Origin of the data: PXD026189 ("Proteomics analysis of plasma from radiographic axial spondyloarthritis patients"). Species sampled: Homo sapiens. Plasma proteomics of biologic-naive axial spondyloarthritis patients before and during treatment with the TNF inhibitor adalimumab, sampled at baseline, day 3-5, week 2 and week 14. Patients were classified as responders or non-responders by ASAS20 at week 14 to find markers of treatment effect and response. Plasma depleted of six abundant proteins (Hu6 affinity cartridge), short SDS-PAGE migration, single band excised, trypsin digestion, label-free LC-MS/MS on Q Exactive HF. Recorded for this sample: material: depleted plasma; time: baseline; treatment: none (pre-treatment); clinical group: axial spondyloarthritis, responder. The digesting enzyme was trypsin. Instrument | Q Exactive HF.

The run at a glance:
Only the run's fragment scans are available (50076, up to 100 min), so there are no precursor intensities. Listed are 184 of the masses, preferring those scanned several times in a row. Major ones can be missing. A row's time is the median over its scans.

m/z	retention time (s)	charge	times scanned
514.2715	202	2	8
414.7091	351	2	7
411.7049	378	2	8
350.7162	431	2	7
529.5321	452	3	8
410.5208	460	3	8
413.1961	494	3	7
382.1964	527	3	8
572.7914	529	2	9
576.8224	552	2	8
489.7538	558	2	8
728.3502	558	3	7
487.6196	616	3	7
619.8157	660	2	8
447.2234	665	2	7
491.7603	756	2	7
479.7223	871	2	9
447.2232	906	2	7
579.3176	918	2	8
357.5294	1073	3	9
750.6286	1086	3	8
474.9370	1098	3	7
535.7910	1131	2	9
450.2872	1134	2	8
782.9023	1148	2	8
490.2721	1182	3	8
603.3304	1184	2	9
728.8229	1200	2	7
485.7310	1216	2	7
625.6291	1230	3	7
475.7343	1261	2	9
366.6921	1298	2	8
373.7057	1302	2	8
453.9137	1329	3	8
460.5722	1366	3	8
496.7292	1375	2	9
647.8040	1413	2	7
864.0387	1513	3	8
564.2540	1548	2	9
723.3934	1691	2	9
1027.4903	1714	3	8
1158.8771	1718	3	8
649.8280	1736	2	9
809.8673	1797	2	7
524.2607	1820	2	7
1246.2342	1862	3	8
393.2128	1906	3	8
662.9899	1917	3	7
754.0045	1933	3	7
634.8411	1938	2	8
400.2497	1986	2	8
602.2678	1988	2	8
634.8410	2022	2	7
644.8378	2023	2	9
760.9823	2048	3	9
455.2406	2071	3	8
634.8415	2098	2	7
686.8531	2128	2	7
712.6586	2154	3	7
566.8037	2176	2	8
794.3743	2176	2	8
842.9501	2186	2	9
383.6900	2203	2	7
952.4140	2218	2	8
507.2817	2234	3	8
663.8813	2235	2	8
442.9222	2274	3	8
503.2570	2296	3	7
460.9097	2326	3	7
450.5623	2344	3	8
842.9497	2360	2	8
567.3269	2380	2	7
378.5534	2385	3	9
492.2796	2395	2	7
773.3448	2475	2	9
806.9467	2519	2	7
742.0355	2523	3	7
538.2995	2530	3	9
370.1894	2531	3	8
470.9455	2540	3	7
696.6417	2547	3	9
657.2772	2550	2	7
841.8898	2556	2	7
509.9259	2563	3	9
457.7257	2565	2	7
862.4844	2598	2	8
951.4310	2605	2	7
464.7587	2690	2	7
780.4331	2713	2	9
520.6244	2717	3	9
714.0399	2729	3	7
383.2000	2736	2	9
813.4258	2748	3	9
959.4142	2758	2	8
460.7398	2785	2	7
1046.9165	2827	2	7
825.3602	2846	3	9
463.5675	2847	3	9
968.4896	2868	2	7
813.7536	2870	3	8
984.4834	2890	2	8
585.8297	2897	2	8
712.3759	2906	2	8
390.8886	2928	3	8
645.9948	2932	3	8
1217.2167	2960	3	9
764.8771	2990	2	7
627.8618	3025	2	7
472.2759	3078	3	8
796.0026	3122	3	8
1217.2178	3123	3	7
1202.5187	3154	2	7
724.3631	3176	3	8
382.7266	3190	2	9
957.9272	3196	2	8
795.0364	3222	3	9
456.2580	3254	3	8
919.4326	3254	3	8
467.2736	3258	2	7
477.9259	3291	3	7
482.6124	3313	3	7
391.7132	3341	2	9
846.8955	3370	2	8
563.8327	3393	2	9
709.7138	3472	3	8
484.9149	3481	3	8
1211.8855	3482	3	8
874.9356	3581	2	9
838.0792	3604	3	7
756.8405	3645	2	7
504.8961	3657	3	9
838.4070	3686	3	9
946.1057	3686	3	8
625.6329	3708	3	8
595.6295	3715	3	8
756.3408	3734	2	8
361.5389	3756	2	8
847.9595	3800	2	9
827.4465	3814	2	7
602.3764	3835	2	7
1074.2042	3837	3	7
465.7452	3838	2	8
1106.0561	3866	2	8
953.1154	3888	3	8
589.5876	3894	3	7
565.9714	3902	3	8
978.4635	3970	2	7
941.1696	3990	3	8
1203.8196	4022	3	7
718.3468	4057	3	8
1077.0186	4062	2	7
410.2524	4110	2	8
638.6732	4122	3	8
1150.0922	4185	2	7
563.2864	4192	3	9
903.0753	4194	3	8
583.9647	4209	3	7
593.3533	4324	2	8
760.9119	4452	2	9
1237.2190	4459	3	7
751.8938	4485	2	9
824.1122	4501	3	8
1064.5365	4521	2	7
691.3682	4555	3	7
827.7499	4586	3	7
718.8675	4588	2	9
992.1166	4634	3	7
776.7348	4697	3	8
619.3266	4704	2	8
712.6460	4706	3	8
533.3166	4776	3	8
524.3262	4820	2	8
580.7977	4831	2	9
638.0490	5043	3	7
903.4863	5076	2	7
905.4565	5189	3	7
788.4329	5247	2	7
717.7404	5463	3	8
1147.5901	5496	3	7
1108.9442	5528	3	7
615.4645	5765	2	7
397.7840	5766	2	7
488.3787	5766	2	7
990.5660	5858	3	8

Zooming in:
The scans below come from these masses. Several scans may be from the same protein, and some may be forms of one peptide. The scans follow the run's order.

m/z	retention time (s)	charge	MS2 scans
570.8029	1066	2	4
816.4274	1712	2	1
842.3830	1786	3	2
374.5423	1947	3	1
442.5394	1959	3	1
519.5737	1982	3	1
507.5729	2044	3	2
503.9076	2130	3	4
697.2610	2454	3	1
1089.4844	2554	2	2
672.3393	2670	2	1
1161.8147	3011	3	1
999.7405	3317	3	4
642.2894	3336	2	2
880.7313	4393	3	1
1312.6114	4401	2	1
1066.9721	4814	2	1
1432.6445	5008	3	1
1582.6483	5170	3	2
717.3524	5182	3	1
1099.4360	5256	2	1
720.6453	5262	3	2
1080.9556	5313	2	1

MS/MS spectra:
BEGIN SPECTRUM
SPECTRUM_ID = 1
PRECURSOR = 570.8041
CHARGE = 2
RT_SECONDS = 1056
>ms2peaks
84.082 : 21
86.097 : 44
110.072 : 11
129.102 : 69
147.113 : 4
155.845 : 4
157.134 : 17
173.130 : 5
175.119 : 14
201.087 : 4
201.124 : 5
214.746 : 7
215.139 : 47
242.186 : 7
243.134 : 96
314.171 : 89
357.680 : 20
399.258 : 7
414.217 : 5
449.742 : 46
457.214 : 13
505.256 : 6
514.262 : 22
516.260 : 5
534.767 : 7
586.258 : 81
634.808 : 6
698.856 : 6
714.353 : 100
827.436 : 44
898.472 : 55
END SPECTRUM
Suggested sequence: LEALKEN[Ammonia-loss]GGAR
ID confidence: moderate, 70%
Other contenders: something else [very low, 30%]
Source protein: Apolipoprotein A-I (APOA1, P02647), if the peptide is right
Fragment annotation: Imm-K-17 = 84.082, Imm-L/I = 86.097, y1 = 175.119, internal EA = 201.087, a2 = 215.139, internal LK = 242.186, b2 = 243.134, b3 = 314.171, y7^2+ = 357.680, y8^2+ = 414.217, y9^2+ = 449.742, y5 = 457.214, y10-18^2+ = 505.256, y10^2+ = 514.262, y6 = 586.258, y7 = 714.353, y8 = 827.436, y9 = 898.472

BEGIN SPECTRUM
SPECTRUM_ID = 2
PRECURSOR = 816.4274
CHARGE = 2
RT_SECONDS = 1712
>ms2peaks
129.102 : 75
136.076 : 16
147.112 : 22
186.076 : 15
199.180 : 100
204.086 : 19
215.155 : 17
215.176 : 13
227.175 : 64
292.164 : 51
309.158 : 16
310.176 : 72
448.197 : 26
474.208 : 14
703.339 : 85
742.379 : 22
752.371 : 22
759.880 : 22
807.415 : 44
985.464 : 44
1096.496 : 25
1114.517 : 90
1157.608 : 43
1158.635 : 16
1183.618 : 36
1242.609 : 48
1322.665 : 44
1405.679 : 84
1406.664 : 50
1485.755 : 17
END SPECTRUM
Suggested sequence: IIYKENERFQ[Deamidated]YK
ID confidence: high, 95%
Source protein: Complement factor H (CFH, P08603)
Fragment annotation: y1-18 = 129.102, Imm-Y = 136.076, y1 = 147.112, a2 = 199.180, b2 = 227.175, y2-18 = 292.164, y2 = 310.176, y10^2+ = 703.339, y5 = 742.379, y11^2+ = 759.880, prec-18^2+ = 807.415, y7 = 985.464, y8-18 = 1096.496, y8 = 1114.517, y9 = 1242.609, b10 = 1322.665, y10 = 1405.679, b11 = 1485.755

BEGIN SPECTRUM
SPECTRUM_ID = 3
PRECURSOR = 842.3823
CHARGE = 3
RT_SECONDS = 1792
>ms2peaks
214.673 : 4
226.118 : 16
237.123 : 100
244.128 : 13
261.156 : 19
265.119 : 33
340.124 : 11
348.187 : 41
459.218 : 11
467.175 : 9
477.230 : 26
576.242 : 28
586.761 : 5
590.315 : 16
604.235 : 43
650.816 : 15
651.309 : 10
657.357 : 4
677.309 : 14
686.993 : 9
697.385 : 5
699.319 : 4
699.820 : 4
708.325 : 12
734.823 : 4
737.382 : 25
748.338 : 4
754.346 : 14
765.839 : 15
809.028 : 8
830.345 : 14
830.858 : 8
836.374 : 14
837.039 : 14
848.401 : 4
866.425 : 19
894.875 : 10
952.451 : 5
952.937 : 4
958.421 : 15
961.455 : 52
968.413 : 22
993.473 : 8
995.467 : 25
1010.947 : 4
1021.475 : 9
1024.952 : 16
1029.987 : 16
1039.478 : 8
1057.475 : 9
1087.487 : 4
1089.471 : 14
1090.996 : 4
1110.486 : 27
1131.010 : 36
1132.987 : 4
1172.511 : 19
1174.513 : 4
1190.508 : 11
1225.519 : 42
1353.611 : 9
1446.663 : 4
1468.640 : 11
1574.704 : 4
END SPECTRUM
Suggested sequence: TYSDHPEKVNKDDEEFIESNK selected as M+1
ID confidence: high, 90%
Source protein: Ceruloplasmin (CP, P00450)
Fragment annotation: a2 = 237.123, y2-17 = 244.128, y2 = 261.156, b2 = 265.119, internal SDH = 340.124, y3 = 348.187, y4-18 = 459.218, b4 = 467.175, y4 = 477.230, a5 = 576.242, y5 = 590.315, b5 = 604.235, y11^2+ = 677.309, b12-17^2+ = 699.319, b12-17^2+ isotope = 699.820, y6 = 737.382, prec-17^3+ = 836.374, y7-18 = 848.401, y7 = 866.425, y16-17^2+ = 952.451, b8 = 958.421, y8 = 995.467, b9-18 = 1039.478, y9 = 1110.486, y10 = 1225.519, y11 = 1353.611

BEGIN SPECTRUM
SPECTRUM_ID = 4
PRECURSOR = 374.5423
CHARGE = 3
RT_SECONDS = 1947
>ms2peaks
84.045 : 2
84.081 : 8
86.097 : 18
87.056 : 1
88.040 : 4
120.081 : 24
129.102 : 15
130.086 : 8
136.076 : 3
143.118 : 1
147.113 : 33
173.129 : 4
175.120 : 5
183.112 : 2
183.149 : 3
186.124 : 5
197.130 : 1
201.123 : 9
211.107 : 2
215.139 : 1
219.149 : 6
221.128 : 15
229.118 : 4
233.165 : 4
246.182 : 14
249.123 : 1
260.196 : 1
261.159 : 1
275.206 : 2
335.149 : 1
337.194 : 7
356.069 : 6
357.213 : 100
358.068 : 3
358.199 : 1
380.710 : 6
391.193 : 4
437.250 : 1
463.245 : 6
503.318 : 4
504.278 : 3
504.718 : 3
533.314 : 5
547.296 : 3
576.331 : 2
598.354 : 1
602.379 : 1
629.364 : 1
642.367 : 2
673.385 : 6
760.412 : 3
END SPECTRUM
Suggested sequence: TFISPIKC[Carbamidomethyl]R
ID confidence: very high, 99%
Source protein: Complement C3 (C3, P01024)
Fragment annotation: Imm-K-17 = 84.081, Imm-L/I = 86.097, Imm-F = 120.081, y1 = 175.120, a2 = 221.128, b2 = 249.123, y2 = 335.149, y5^2+ = 337.194, y6^2+ = 380.710, y7^2+ = 437.250, y3 = 463.245, y4 = 576.331, y5 = 673.385, y6 = 760.412

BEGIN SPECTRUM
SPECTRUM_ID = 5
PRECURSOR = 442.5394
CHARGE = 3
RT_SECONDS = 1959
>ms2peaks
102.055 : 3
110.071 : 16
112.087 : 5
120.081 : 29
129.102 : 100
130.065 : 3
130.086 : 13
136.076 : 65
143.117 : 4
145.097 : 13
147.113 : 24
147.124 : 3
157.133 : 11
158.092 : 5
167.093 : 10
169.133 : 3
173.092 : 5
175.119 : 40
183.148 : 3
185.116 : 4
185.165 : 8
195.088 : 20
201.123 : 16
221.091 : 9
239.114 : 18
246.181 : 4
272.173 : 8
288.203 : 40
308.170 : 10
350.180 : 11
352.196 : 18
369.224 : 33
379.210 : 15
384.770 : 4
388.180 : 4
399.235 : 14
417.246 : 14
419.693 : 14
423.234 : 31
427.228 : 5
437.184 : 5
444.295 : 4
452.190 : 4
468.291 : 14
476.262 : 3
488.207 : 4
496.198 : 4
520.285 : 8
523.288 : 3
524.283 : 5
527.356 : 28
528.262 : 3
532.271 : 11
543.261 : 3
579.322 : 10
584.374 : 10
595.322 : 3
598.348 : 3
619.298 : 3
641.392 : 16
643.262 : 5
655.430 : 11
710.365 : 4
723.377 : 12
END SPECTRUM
Suggested sequence: THLAPYSDELR plus an aluminium ion in place of three protons (+23.958 Da), site not determined
ID confidence: high, 90%
Source protein: Apolipoprotein A-I (APOA1, P02647)
Fragment annotation: Imm-E = 102.055, Imm-H = 110.071, Imm-R-17 = 112.087, Imm-Y = 136.076, y1-17 = 158.092, y1 = 175.119, b2 = 239.114, y2 = 288.203, b3 = 352.196, y3-18 = 399.235, y3 = 417.246, b4 = 423.234, y7^2+ = 452.190, b5 = 520.285, y5 = 643.262

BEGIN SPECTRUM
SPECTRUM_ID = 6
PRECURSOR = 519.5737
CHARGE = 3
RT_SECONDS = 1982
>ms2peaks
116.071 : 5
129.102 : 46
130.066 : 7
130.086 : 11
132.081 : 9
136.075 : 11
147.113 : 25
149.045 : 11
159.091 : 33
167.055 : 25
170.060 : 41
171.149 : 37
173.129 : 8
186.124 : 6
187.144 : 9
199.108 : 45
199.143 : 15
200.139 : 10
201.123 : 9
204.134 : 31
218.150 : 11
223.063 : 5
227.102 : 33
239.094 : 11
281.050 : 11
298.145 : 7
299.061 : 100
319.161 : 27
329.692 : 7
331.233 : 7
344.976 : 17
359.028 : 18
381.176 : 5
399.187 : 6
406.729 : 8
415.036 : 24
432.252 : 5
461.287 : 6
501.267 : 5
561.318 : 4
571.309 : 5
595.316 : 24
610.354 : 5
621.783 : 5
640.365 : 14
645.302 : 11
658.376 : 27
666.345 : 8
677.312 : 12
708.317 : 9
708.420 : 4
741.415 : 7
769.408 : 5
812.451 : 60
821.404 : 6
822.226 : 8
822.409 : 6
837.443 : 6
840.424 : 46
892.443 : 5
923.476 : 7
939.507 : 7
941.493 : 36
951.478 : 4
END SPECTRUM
Suggested sequence: WQEEM[Oxidation]ELYRQ[Deamidated]K
ID confidence: moderate, 70%
Other contenders: something else [very low, 30%]
Source protein: Apolipoprotein A-I (APOA1, P02647), if the peptide is right
Fragment annotation: y1-18 = 129.102, y2-17^2+ = 130.066, y1-17 = 130.086, Imm-Y = 136.075, y1 = 147.113, Imm-W = 159.091, y3 = 432.252, y4 = 595.316, y9^2+ = 621.783, y6 = 837.443

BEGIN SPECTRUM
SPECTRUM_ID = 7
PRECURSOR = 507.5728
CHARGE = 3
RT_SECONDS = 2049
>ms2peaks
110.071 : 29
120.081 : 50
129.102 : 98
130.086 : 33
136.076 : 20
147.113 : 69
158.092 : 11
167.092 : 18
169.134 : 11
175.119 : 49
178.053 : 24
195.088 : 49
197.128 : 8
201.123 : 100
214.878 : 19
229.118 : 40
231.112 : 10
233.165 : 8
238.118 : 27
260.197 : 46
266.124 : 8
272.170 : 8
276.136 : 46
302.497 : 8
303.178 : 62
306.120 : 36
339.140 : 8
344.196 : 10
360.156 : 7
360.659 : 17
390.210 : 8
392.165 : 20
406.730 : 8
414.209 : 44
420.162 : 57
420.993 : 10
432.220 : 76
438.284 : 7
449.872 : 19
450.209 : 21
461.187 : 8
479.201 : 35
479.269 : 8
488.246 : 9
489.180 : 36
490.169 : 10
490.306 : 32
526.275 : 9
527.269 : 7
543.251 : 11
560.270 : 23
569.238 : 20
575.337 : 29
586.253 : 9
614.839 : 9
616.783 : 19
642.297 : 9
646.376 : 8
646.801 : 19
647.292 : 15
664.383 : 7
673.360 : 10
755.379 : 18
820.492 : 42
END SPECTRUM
Suggested sequence: VEPLRAELQEGAR plus an iron(III) ion in place of three protons (+52.911 Da), site not determined
ID confidence: high, 90%
Source protein: Apolipoprotein A-I (APOA1, P02647)
Fragment annotation: y1-17 = 158.092, y1 = 175.119, a2 = 201.123, b2 = 229.118, y3 = 303.178, y4-18 = 414.209, y4 = 432.220, internal PLRA = 438.284, y5-17 = 543.251, y5 = 560.270, y11^2+ = 646.801, y6 = 673.360

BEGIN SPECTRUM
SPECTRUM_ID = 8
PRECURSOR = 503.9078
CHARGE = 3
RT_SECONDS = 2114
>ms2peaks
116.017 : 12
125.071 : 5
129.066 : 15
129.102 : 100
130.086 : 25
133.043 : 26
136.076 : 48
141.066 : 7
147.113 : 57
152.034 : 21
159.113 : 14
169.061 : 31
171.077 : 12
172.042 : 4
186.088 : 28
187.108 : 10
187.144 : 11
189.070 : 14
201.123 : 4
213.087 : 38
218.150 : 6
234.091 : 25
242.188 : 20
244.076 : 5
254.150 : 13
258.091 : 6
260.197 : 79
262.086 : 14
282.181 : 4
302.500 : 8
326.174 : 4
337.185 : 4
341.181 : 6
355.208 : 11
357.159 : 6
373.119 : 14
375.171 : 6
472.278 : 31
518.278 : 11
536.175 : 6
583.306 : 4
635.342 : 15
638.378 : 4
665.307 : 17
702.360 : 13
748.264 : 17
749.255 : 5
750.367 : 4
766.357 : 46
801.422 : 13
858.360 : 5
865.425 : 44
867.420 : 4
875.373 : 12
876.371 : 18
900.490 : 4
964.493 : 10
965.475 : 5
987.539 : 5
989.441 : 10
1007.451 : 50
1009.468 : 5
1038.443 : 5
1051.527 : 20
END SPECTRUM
Suggested sequence: C[Carbamidomethyl]TLKPC[Carbamidomethyl]DYPDIK
ID confidence: very high, 99%
Source protein: Complement factor H (CFH, P08603)
Fragment annotation: y1-18 = 129.102, y1-17 = 130.086, a1 = 133.043, Imm-Y = 136.076, y1 = 147.113, a2 = 234.091, y2-18 = 242.188, b2-18 = 244.076, y2 = 260.197, b2 = 262.086, internal PDI = 326.174, b3-18 = 357.159, internal PC[Carbamidomethyl]D = 373.119, b3 = 375.171, y4 = 472.278, y5 = 635.342, internal PC[Carbamidomethyl]DYPD = 748.264, y6 = 750.367, b7 = 875.373, y8-18 = 989.441, y8 = 1007.451, b8 = 1038.443
Probably mixed in: GQGTLSVVTM[Oxidation]YHAK, charge 3, m/z 503.26; its peaks: b2 = 186.088, y2 = 218.150, y3 = 355.208, y5 = 665.307, y6 = 766.357, y7 = 865.425, y8 = 964.493, y9 = 1051.527

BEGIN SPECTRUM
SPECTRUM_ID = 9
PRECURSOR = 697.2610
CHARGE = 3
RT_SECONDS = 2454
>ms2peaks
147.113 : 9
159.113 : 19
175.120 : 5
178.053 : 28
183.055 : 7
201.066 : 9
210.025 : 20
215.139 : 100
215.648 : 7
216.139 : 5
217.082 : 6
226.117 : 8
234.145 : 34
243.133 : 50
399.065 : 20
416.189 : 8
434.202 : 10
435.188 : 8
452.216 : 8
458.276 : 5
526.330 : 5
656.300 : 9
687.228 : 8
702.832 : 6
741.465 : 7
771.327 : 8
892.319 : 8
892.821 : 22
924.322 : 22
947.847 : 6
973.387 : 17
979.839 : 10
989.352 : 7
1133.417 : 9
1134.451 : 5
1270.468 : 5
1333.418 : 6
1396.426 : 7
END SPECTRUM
Suggested sequence: IEGDEEM[Oxidation]HC[Carbamidomethyl]SDDGFW[Dioxidation]SK
ID confidence: high, 90%
Source protein: Complement factor H (CFH, P08603)
Fragment annotation: y1 = 147.113, a2 = 215.139, y2 = 234.145, b2 = 243.133, y3-18 = 434.202, y3-17 = 435.188, y3 = 452.216, y5 = 656.300, y6 = 771.327, y15^2+ = 924.322, y8 = 973.387, y16-18^2+ = 979.839, y9 = 1133.417, y10 = 1270.468

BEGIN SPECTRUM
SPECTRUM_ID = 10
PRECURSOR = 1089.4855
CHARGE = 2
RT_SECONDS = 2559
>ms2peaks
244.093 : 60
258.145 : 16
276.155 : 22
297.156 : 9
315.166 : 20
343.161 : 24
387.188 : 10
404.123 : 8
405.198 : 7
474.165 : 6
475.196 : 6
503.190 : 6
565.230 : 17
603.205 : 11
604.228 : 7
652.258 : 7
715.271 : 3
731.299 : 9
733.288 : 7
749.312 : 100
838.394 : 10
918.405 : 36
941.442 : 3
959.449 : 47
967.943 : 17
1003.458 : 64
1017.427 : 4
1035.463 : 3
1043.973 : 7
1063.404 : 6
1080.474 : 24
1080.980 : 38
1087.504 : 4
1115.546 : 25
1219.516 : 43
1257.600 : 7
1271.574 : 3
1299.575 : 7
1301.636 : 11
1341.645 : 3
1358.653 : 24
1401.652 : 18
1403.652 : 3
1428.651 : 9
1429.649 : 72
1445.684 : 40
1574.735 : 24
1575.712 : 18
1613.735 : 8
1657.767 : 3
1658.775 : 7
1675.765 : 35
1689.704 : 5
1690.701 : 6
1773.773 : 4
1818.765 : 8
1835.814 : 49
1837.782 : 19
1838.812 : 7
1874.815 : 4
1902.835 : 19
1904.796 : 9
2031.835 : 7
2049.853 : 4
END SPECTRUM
Suggested sequence: GDAVC[Carbamidomethyl]TESGWRPLPSC[Carbamidomethyl]EEK
ID confidence: very high, 99%
Source protein: Complement factor H (CFH, P08603)
Fragment annotation: b3 = 244.093, y2-18 = 258.145, y2 = 276.155, a4 = 315.166, b4 = 343.161, y3-18 = 387.188, y3 = 405.198, internal PSC[Carbamidomethyl]E = 474.165, a5 = 475.196, b5 = 503.190, y4 = 565.230, internal PSC[Carbamidomethyl]EE = 603.205, y5 = 652.258, b7-18 = 715.271, y6-18 = 731.299, b7 = 733.288, y6 = 749.312, y14^2+ = 838.394, y15^2+ = 918.405, y8-18 = 941.442, y8 = 959.449, y16^2+ = 967.943, y17^2+ = 1003.458, b10 = 1063.404, prec-18^2+ = 1080.474, prec-17^2+ = 1080.980, y9 = 1115.546, b11 = 1219.516, y10 = 1301.636, y11-17 = 1341.645, y11 = 1358.653, a13 = 1401.652, y12-17 = 1428.651, b13 = 1429.649, y12 = 1445.684, y13 = 1574.735, b15 = 1613.735, y14-18 = 1657.767, y14 = 1675.765, b16 = 1773.773, y15-17 = 1818.765, y15 = 1835.814, a17 = 1874.815, b17 = 1902.835, b18 = 2031.835

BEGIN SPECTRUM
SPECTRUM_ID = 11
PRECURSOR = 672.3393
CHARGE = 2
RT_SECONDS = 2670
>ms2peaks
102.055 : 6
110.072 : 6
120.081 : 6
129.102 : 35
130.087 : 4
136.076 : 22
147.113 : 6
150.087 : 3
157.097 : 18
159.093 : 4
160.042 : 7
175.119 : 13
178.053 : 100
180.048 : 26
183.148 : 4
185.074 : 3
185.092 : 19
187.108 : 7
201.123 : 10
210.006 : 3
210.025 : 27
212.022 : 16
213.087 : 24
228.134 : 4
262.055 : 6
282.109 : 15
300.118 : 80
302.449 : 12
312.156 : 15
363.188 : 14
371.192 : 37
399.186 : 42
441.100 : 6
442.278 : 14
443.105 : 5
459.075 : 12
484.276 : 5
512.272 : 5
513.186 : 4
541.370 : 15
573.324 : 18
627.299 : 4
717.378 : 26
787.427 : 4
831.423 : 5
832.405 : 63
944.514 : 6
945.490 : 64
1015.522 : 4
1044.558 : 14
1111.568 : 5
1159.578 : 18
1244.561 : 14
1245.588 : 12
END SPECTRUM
Suggested sequence: SPDVIN[Deamidated]GSPISQ[Deamidated]K
ID confidence: very high, 99%
Source protein: Complement factor H (CFH, P08603)
Fragment annotation: y1-18 = 129.102, y1-17 = 130.087, y1 = 147.113, a2 = 157.097, b2 = 185.092, internal IS = 201.123, internal PD = 213.087, b3-18 = 282.109, b3 = 300.118, internal PDV = 312.156, y3 = 363.188, a4 = 371.192, b4 = 399.186, a5 = 484.276, b5 = 512.272, y5 = 573.324, b6 = 627.299, y7 = 717.378, y8 = 832.405, y9 = 945.490, y10 = 1044.558, y11 = 1159.578

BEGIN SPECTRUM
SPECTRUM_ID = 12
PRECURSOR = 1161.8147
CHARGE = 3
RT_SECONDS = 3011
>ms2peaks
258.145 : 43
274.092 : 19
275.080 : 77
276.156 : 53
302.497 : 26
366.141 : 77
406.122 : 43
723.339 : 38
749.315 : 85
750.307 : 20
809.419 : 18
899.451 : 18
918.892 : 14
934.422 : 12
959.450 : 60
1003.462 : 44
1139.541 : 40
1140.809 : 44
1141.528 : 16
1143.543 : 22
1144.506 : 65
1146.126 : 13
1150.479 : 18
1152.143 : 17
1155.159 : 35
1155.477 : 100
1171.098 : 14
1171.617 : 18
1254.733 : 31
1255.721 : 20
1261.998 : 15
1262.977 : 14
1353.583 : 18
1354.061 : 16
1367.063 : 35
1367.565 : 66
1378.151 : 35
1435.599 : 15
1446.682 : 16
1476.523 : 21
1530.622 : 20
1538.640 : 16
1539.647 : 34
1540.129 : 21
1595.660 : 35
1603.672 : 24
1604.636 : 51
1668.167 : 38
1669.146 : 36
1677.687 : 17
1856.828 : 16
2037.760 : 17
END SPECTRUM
Suggested sequence: unidentified

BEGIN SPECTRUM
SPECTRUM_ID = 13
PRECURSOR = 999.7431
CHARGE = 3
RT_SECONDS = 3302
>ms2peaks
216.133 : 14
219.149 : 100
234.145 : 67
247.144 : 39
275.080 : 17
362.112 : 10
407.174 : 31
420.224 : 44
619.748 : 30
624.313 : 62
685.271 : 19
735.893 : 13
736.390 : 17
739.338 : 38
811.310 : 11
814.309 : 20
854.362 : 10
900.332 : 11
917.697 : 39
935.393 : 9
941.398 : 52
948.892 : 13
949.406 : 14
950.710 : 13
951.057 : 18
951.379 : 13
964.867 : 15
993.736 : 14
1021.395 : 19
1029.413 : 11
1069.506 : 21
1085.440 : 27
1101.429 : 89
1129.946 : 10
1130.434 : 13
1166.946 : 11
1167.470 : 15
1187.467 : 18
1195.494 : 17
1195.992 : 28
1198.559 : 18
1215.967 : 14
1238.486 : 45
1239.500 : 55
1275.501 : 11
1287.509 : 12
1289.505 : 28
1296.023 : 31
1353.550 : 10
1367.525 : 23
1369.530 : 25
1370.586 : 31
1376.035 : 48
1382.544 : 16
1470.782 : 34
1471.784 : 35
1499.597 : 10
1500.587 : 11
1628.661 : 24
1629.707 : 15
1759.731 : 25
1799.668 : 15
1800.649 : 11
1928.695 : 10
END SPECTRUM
Suggested sequence: FVC[Carbamidomethyl]NSGYKIEGDEEMHC[Carbamidomethyl]SDDGFWSK
ID confidence: very high, 99%
Source protein: Complement factor H (CFH, P08603)
Fragment annotation: y2-18 = 216.133, a2 = 219.149, y2 = 234.145, b2 = 247.144, internal C[Carbamidomethyl]N = 275.080, internal C[Carbamidomethyl]NS = 362.112, b3 = 407.174, y3 = 420.224, y10^2+ = 619.748, y5 = 624.313, y11^2+ = 685.271, y6 = 739.338, b7-17 = 811.310, y13^2+ = 814.309, y7 = 854.362, y15^2+ = 900.332, y23^3+ = 917.697, y8 = 941.398, b16^2+ = 948.892, y16^2+ = 964.867, prec-18^3+ = 993.736, y17^2+ = 1021.395, b9 = 1069.506, y18^2+ = 1085.440, y9 = 1101.429, b19^2+ = 1129.946, b20^2+ = 1187.467, y20^2+ = 1195.494, y20^2+ isotope = 1195.992, b10 = 1198.559, b21^2+ = 1215.967, y10 = 1238.486, y22-17^2+ = 1287.509, b22^2+ = 1289.505, y22^2+ = 1296.023, y23-17^2+ = 1367.525, y11 = 1369.530, b12 = 1370.586, y23^2+ = 1376.035, b23^2+ = 1382.544, b14 = 1628.661, b15 = 1759.731, y15 = 1799.668, y16 = 1928.695

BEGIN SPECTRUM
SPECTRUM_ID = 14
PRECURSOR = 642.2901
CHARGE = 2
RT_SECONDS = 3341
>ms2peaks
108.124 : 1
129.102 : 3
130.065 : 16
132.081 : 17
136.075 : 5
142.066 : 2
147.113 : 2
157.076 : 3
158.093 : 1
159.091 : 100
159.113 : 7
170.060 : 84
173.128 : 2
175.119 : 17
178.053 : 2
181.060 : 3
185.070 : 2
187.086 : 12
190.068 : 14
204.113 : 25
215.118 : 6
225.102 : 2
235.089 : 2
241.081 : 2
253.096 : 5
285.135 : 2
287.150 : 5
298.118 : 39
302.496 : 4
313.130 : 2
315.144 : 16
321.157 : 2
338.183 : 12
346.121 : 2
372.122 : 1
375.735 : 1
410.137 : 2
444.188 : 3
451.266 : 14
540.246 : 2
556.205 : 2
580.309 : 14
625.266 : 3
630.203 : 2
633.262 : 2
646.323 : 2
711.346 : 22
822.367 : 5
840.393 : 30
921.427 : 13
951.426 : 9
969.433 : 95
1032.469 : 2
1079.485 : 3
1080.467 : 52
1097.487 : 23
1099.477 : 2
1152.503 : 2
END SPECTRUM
Suggested sequence: WQEEMELYR
ID confidence: very high, 99%
Source protein: Apolipoprotein A-I (APOA1, P02647)
Fragment annotation: Imm-Y = 136.075, y1-17 = 158.093, Imm-W = 159.091, y1 = 175.119, a2 = 287.150, b2-17 = 298.118, b2 = 315.144, y2-17 = 321.157, y2 = 338.183, b3 = 444.188, y3 = 451.266, y8-18^2+ = 540.246, b4-17 = 556.205, y4 = 580.309, y5 = 711.346, y6 = 840.393, y7-18 = 951.426, y7 = 969.433, y8-18 = 1079.485, y8-17 = 1080.467, y8 = 1097.487

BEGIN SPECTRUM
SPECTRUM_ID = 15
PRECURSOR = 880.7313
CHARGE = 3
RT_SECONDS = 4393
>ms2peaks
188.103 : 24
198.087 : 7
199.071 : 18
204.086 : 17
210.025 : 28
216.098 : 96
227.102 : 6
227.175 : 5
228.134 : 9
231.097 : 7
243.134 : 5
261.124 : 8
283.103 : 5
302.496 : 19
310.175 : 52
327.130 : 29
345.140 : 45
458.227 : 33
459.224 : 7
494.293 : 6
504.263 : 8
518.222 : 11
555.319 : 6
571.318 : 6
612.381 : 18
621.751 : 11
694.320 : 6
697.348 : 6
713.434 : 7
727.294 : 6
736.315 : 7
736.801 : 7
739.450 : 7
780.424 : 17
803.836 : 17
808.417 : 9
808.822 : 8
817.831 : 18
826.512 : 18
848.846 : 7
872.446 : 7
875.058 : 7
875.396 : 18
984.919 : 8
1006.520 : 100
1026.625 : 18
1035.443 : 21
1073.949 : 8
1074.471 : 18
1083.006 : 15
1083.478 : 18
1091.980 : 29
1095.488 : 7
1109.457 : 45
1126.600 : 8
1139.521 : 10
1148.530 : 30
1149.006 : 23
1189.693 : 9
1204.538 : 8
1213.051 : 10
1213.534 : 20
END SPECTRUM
Suggested sequence: NTEILTGSWSDQTYPEGTQAIYK plus a calcium ion in place of two protons (+37.947 Da), site not determined
ID confidence: low, 40%
Other contenders: something else [low, 60%]
Source protein: Complement factor H (CFH, P08603), if the peptide is right
Fragment annotation: a2 = 188.103, b2-18 = 198.087, b2-17 = 199.071, b2 = 216.098, internal PE = 227.102, internal IL = 227.175, internal TE = 231.097, internal EI = 243.134, internal YP = 261.124, y2 = 310.175, b3-18 = 327.130, b3 = 345.140, b4 = 458.227, y4 = 494.293, y7 = 780.424, prec-17^3+ = 875.058, prec-17^3+ isotope = 875.396, y17^2+ = 984.919, y9 = 1006.520, y18^2+ = 1035.443, y19-17^2+ = 1083.478, y19^2+ = 1091.980, y20-18^2+ = 1139.521, y20^2+ = 1148.530, y21-17^2+ = 1204.538, y21^2+ = 1213.051

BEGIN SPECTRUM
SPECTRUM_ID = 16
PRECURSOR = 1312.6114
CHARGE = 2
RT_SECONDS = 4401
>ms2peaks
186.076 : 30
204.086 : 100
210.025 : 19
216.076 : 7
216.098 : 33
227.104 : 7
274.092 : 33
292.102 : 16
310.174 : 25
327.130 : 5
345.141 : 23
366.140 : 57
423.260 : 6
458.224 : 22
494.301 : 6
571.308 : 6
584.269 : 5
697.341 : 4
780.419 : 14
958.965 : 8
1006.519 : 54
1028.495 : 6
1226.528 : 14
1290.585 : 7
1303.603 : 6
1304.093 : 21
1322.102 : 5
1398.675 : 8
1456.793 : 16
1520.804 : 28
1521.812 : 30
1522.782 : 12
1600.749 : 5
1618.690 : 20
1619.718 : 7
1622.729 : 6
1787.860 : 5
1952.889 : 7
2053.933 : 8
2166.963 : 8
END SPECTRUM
Suggested sequence: NTEILTGSWSDQTYPEGTQAIYK + a sodium ion in place of a proton (+21.982 Da) (site open)
ID confidence: high, 90%
Source protein: Complement factor H (CFH, P08603)
Fragment annotation: b2 = 216.098, internal PE = 227.104, y2 = 310.174, b3-18 = 327.130, b3 = 345.141, y3 = 423.260, b4 = 458.224, y4 = 494.301, b5 = 571.308, internal PEGTQA = 584.269, y7 = 780.419, y9 = 1006.519, b11 = 1226.528, prec-18^2+ = 1303.603, prec-17^2+ = 1304.093, y12 = 1398.675, b14 = 1618.690, y14 = 1622.729, y17 = 1952.889, y18 = 2053.933, y19 = 2166.963

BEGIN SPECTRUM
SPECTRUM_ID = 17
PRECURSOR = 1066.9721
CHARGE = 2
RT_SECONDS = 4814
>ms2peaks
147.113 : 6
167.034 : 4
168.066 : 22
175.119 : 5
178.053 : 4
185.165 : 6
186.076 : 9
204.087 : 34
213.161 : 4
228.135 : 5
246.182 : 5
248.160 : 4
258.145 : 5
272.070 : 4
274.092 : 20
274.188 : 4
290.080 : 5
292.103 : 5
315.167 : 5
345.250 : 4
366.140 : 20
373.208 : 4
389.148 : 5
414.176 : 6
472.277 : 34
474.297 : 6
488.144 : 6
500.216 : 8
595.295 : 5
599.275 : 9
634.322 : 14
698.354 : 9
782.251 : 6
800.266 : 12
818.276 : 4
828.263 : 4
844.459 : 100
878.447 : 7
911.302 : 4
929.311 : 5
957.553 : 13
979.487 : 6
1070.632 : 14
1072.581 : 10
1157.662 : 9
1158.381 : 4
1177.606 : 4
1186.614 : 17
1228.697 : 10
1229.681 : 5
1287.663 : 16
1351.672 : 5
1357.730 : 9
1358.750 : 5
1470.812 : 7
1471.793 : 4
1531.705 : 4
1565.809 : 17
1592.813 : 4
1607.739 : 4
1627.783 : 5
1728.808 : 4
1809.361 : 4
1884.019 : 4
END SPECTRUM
Suggested sequence: EC[Carbamidomethyl]DTD[Dehydrated]GWTNDIPIC[Carbamidomethyl]EVVK
ID confidence: moderate, 80%
Other contenders: something else [very low, 20%]
Source protein: Complement factor H (CFH, P08603), if the peptide is right
Fragment annotation: y1 = 147.113, y2 = 246.182, b2-18 = 272.070, b2 = 290.080, y3 = 345.250, internal C[Carbamidomethyl]EV = 389.148, y4 = 474.297, b4-18 = 488.144, internal PIC[Carbamidomethyl]E = 500.216, y5 = 634.322, internal PIC[Carbamidomethyl]EVV = 698.354, b7-18 = 828.263, y7 = 844.459, b8-18 = 929.311, y8 = 957.553, y9 = 1072.581, b10-18 = 1158.381, y10 = 1186.614, y11 = 1287.663, y14 = 1627.783, y15 = 1728.808

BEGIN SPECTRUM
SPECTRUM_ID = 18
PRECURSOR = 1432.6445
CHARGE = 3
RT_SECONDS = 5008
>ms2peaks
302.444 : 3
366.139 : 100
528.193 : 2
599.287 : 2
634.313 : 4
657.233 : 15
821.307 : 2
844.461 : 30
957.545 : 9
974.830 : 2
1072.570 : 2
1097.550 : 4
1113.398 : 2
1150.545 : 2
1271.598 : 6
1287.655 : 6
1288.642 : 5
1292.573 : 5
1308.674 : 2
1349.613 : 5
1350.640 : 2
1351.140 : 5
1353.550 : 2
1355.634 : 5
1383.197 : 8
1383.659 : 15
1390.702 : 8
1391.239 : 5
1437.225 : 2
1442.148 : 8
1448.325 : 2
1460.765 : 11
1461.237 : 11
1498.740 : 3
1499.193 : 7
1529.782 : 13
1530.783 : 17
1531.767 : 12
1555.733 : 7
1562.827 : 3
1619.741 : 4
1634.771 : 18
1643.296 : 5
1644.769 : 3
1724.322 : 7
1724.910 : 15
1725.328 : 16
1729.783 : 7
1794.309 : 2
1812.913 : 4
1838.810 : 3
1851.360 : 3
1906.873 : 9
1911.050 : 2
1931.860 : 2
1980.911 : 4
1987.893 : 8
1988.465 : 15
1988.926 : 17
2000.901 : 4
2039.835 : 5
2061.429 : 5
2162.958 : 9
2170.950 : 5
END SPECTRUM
Suggested sequence: AVYTC[Carbamidomethyl]NEGYQLLGEINYREC[Carbamidomethyl]DTDGWTN[Deamidated]DIPIC[Carbamidomethyl]EVVK
ID confidence: low, 45%
Other contenders: AVYTC[Carbamidomethyl]NEGYQLLGEIN[Deamidated]YREC[Carbamidomethyl]DTDGWTNDIPIC[Carbamidomethyl]EVVK [very low, 20%]; AVYTC[Carbamidomethyl]NEGYQ[Deamidated]LLGEINYREC[Carbamidomethyl]DTDGWTNDIPIC[Carbamidomethyl]EVVK [very low, 5%]; something else [very low, 30%]
The fragments leave the site open.
Source protein: Complement factor H (CFH, P08603), if the peptide is right
Fragment annotation (first sequence): internal PIC[Carbamidomethyl]EV = 599.287, y5 = 634.313, b7-17 = 821.307, y7 = 844.461, y8 = 957.545, y9 = 1072.570, y11-17 = 1271.598, y11 = 1288.642, y22^2+ = 1349.613, y25^2+ = 1499.193, y13 = 1531.767, y26^2+ = 1555.733, y27^2+ = 1619.741, y29^2+ = 1729.783, y30^2+ = 1794.309, y31^2+ = 1851.360, b17 = 1988.926

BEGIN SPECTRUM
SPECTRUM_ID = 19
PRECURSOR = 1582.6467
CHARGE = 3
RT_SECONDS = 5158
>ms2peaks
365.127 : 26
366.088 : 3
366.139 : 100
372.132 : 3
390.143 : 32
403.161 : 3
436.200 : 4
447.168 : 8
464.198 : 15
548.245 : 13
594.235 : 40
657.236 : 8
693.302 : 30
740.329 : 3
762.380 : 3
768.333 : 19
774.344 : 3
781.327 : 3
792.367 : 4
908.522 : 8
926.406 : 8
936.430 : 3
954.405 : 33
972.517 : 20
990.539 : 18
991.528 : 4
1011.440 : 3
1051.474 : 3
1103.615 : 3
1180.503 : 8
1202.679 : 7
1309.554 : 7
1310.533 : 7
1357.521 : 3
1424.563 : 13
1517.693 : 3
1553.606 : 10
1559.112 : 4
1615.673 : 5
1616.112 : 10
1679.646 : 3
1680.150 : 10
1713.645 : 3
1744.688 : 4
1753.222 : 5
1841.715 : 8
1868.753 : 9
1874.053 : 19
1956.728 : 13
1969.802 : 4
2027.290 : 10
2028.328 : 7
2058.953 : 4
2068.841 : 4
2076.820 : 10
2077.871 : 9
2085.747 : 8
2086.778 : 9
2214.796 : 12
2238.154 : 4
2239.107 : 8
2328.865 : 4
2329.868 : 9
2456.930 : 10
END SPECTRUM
Suggested sequence: DTWVEHWPEEDEC[Carbamidomethyl]QDEENQKQ[Deamidated]C[Carbamidomethyl]Q[Deamidated]DLGAFTESMVVFGC[Carbamidomethyl]PN
ID confidence: low, 55%
Other contenders: DTWVEHWPEEDEC[Carbamidomethyl]QDEENQ[Deamidated]KQC[Carbamidomethyl]Q[Deamidated]DLGAFTESMVVFGC[Carbamidomethyl]PN [very low, 15%]; DTWVEHWPEEDEC[Carbamidomethyl]QDEENQ[Deamidated]KQ[Deamidated]C[Carbamidomethyl]QDLGAFTESMVVFGC[Carbamidomethyl]PN [very low, 5%]; DTWVEHWPEEDEC[Carbamidomethyl]QDEEN[Deamidated]QKQC[Carbamidomethyl]Q[Deamidated]DLGAFTESMVVFGC[Carbamidomethyl]PN [very low, 5%]; something else [very low, 20%]
The fragments leave the site open.
Source protein: Complement C3 (C3, P01024), if the peptide is right
Fragment annotation (first sequence): internal FGC[Carbamidomethyl] = 365.127, y3-18 = 372.132, y3 = 390.143, b3 = 403.161, y4 = 447.168, internal VFGC[Carbamidomethyl] = 464.198, y5 = 594.235, y6 = 693.302, b6 = 768.333, y7 = 792.367, b7 = 954.405, b8 = 1051.474, b9 = 1180.503, b10 = 1309.554, b21^2+ = 1357.521, b11 = 1424.563, b12 = 1553.606, b25^2+ = 1616.112, b27^2+ = 1680.150, b13 = 1713.645, b28-18^2+ = 1744.688, b14 = 1841.715, b30^2+ = 1868.753, b15 = 1956.728, b33^2+ = 2027.290, b34^2+ = 2076.820, b16 = 2085.747, b17 = 2214.796, b18 = 2328.865, b18 isotope = 2329.868, b19 = 2456.930

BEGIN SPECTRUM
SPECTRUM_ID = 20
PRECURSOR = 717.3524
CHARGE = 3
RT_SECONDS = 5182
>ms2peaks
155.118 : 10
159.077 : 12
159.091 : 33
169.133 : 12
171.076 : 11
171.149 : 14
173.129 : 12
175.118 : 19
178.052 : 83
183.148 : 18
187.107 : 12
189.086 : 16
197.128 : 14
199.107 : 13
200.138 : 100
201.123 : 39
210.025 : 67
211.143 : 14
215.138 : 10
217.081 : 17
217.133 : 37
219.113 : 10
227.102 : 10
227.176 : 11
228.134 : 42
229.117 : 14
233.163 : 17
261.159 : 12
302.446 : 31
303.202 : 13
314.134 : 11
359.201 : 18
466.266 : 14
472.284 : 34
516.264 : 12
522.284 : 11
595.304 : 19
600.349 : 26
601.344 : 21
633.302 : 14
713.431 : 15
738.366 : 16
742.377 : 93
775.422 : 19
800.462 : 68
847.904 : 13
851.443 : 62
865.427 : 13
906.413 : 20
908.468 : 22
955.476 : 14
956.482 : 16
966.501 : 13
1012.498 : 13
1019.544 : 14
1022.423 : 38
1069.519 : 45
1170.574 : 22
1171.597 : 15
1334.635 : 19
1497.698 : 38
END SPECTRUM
Suggested sequence: DTPFGTFTLTGGNVFEYGVK
ID confidence: very high, 99%
Source protein: Complement factor H (CFH, P08603)
Fragment annotation: a2 = 189.086, b2 = 217.081, y3 = 303.202, b3 = 314.134, y4 = 466.266, y5 = 595.304, y6 = 742.377, y8 = 955.476, y8 isotope = 956.482, y9 = 1012.498, y10 = 1069.519, y11 = 1170.574

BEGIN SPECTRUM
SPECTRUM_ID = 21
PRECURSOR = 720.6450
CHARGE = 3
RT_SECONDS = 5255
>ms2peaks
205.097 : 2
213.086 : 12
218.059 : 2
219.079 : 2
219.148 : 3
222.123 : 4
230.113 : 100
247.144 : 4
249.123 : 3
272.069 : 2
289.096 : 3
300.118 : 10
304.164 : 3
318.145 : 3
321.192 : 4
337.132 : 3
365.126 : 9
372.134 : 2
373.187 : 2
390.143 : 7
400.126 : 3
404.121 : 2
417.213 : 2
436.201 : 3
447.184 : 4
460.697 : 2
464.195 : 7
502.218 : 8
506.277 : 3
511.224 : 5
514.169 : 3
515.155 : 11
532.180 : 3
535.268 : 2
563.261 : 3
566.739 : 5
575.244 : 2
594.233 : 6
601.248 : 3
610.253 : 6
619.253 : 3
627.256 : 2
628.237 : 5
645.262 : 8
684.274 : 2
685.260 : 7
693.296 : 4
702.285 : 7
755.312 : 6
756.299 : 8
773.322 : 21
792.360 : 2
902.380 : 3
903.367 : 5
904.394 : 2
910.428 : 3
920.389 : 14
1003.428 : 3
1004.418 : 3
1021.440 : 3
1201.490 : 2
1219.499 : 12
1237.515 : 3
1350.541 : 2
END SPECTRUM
Suggested sequence: QC[Carbamidomethyl]QDLGAFTESMVVFGC[Carbamidomethyl]PN
ID confidence: very high, 99%
Source protein: Complement C3 (C3, P01024)
Fragment annotation: internal FG = 205.097, y2-17 = 213.086, internal GC[Carbamidomethyl] = 218.059, internal SM = 219.079, internal VF-28 = 219.148, y2 = 230.113, internal VF = 247.144, internal FT = 249.123, b2-17 = 272.069, b2 = 289.096, internal VFG = 304.164, internal SMV = 318.145, internal FGC[Carbamidomethyl] = 365.126, y3-18 = 372.134, y3 = 390.143, b3-17 = 400.126, internal C[Carbamidomethyl]QD = 404.121, internal SMVV = 417.213, internal VFGC[Carbamidomethyl] = 464.195, b4-18 = 514.169, b4-17 = 515.155, b4 = 532.180, y5 = 594.233, b5-18 = 627.256, b5-17 = 628.237, b5 = 645.262, b6-18 = 684.274, b6-17 = 685.260, y6 = 693.296, b6 = 702.285, b7-18 = 755.312, b7-17 = 756.299, b7 = 773.322, b8-18 = 902.380, b8-17 = 903.367, b8 = 920.389, b9-18 = 1003.428, b9-17 = 1004.418, b9 = 1021.440, b11-18 = 1219.499, b11 = 1237.515, b12-18 = 1350.541

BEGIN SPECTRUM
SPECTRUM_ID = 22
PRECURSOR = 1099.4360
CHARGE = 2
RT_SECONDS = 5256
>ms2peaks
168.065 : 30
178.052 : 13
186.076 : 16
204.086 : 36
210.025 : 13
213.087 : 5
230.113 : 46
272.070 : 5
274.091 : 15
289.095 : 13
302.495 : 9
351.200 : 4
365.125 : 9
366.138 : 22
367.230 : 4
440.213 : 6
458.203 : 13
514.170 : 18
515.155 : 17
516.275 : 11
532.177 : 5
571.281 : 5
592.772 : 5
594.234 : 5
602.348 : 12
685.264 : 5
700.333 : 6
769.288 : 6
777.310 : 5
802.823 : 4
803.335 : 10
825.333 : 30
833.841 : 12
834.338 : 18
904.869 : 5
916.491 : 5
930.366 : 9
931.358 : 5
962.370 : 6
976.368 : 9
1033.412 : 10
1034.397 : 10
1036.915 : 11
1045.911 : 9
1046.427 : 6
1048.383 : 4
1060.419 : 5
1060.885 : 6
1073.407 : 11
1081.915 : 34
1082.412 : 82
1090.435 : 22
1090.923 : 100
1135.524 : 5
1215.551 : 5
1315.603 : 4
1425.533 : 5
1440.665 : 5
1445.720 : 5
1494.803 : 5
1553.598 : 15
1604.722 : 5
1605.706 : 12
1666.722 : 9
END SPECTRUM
Suggested sequence: QC[Carbamidomethyl]QDLGAFTESMVVFGC[Carbamidomethyl]PN with a calcium ion in place of two protons (+37.947 Da); the site is not settled
ID confidence: low, 40%
Other contenders: something else [low, 60%]
Source protein: Complement C3 (C3, P01024), if the peptide is right
Fragment annotation: y2-17 = 213.087, y2 = 230.113, b2-17 = 272.070, b2 = 289.095, internal FGC[Carbamidomethyl] = 365.125, b4-18 = 514.170, b4-17 = 515.155, b4 = 532.177, y5 = 594.234, b6-17 = 685.264, prec-18^2+ = 1090.435, prec-17^2+ = 1090.923, y12 = 1425.533, y14 = 1553.598

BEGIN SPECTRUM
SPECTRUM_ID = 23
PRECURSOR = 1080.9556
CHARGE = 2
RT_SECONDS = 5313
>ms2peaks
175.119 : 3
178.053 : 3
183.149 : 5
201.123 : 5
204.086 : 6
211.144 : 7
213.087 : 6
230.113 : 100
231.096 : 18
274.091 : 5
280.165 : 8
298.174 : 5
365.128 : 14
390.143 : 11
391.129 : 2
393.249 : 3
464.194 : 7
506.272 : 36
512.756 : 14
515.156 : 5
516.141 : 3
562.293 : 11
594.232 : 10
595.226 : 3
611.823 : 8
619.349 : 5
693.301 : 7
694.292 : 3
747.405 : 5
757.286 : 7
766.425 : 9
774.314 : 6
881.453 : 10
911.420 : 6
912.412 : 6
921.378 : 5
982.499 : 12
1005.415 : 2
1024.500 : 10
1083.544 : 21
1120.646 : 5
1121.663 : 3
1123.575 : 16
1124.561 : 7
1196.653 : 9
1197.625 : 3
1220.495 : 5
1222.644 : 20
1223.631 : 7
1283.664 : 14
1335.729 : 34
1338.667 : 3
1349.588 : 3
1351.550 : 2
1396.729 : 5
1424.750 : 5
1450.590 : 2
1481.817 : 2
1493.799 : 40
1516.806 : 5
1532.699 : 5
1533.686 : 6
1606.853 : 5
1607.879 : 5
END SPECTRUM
Relative to scan 21, this peptide measures about 0.98 Da heavier. Shared peaks include that scan's y2, y3, y5 and y6. Shifted by that mass: that scan's b7 to 774.314, b8 to 921.378.
Suggested sequence: QC[Carbamidomethyl]Q[Deamidated]DLGAFTESMVVFGC[Carbamidomethyl]PN
ID confidence: low, 60%
Other contenders: Q[Deamidated]C[Carbamidomethyl]QDLGAFTESMVVFGC[Carbamidomethyl]PN [very low, 25%]; something else [very low, 15%]
The fragments leave the site open.
Source protein: Complement C3 (C3, P01024)
Fragment annotation (first sequence): y2-17 = 213.087, y2 = 230.113, internal FGC[Carbamidomethyl] = 365.128, y3 = 390.143, internal VFGC[Carbamidomethyl] = 464.194, b4-18 = 515.156, b4-17 = 516.141, y5 = 594.232, y6 = 693.301, b7-17 = 757.286, b7 = 774.314, b8 = 921.378, b11-18 = 1220.495, b13-18 = 1450.590

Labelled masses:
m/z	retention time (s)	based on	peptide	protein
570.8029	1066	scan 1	LEALKEN[Ammonia-loss]GGAR (uncertain)	APOA1, if the peptide is right
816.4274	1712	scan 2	IIYKENERFQ[Deamidated]YK	CFH
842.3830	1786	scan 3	TYSDHPEKVNKDDEEFIESNK selected as M+1	CP
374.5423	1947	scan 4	TFISPIKC[Carbamidomethyl]R	C3
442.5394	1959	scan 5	THLAPYSDELR with an aluminium ion in place of three protons (+23.958 Da); the site is not settled	APOA1
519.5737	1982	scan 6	WQEEM[Oxidation]ELYRQ[Deamidated]K (uncertain)	APOA1, if the peptide is right
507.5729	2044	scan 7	VEPLRAELQEGAR, carrying an iron(III) ion in place of three protons (+52.911 Da) at an undetermined site	APOA1
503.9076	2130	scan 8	C[Carbamidomethyl]TLKPC[Carbamidomethyl]DYPDIK	CFH
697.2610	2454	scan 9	IEGDEEM[Oxidation]HC[Carbamidomethyl]SDDGFW[Dioxidation]SK	CFH
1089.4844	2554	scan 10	GDAVC[Carbamidomethyl]TESGWRPLPSC[Carbamidomethyl]EEK	CFH
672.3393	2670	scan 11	SPDVIN[Deamidated]GSPISQ[Deamidated]K	CFH
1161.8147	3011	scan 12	no label	-
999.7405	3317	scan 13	FVC[Carbamidomethyl]NSGYKIEGDEEMHC[Carbamidomethyl]SDDGFWSK	CFH
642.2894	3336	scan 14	WQEEMELYR	APOA1
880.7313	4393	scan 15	NTEILTGSWSDQTYPEGTQAIYK and a calcium ion in place of two protons (+37.947 Da), position not fixed by the fragments (only a guess)	CFH, if the peptide is right
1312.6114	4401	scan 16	NTEILTGSWSDQTYPEGTQAIYK + a sodium ion in place of a proton (+21.982 Da) (site open)	CFH
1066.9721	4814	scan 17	EC[Carbamidomethyl]DTD[Dehydrated]GWTNDIPIC[Carbamidomethyl]EVVK (uncertain)	CFH, if the peptide is right
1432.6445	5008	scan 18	AVYTC[Carbamidomethyl]NEGYQLLGEINYREC[Carbamidomethyl]DTDGWTN[Deamidated]DIPIC[Carbamidomethyl]EVVK (only a guess)	CFH, if the peptide is right
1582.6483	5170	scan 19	DTWVEHWPEEDEC[Carbamidomethyl]QDEENQKQ[Deamidated]C[Carbamidomethyl]Q[Deamidated]DLGAFTESMVVFGC[Carbamidomethyl]PN (uncertain)	C3, if the peptide is right
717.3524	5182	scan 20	DTPFGTFTLTGGNVFEYGVK	CFH
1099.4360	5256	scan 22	QC[Carbamidomethyl]QDLGAFTESMVVFGC[Carbamidomethyl]PN and a calcium ion in place of two protons (+37.947 Da), position not fixed by the fragments (only a guess)	C3, if the peptide is right
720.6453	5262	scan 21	QC[Carbamidomethyl]QDLGAFTESMVVFGC[Carbamidomethyl]PN	C3
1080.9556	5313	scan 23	QC[Carbamidomethyl]Q[Deamidated]DLGAFTESMVVFGC[Carbamidomethyl]PN (site uncertain)	C3

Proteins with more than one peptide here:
- Scans 2, 8, 9, 10, 11, 13, 16 and 20: 8 peptides of Complement factor H (CFH, P08603). These scans cover residues 29-51, 90-109, 176-200, 212-236, 247-265 and 320-331 of its 1231 residues. Scans 15, 17 and 18 may belong here too.
- Scans 4, 21 and 23: 2 peptides of Complement C3 (C3, P01024). These scans cover residues 1583-1591 and 1645-1663 of its 1663 residues. Scans 19 and 22 may belong here too.
- Scans 5, 7 and 14: 3 peptides of Apolipoprotein A-I (APOA1, P02647). These scans cover residues 132-140, 143-155 and 185-195 of its 267 residues. Scans 1 and 6 may belong here too.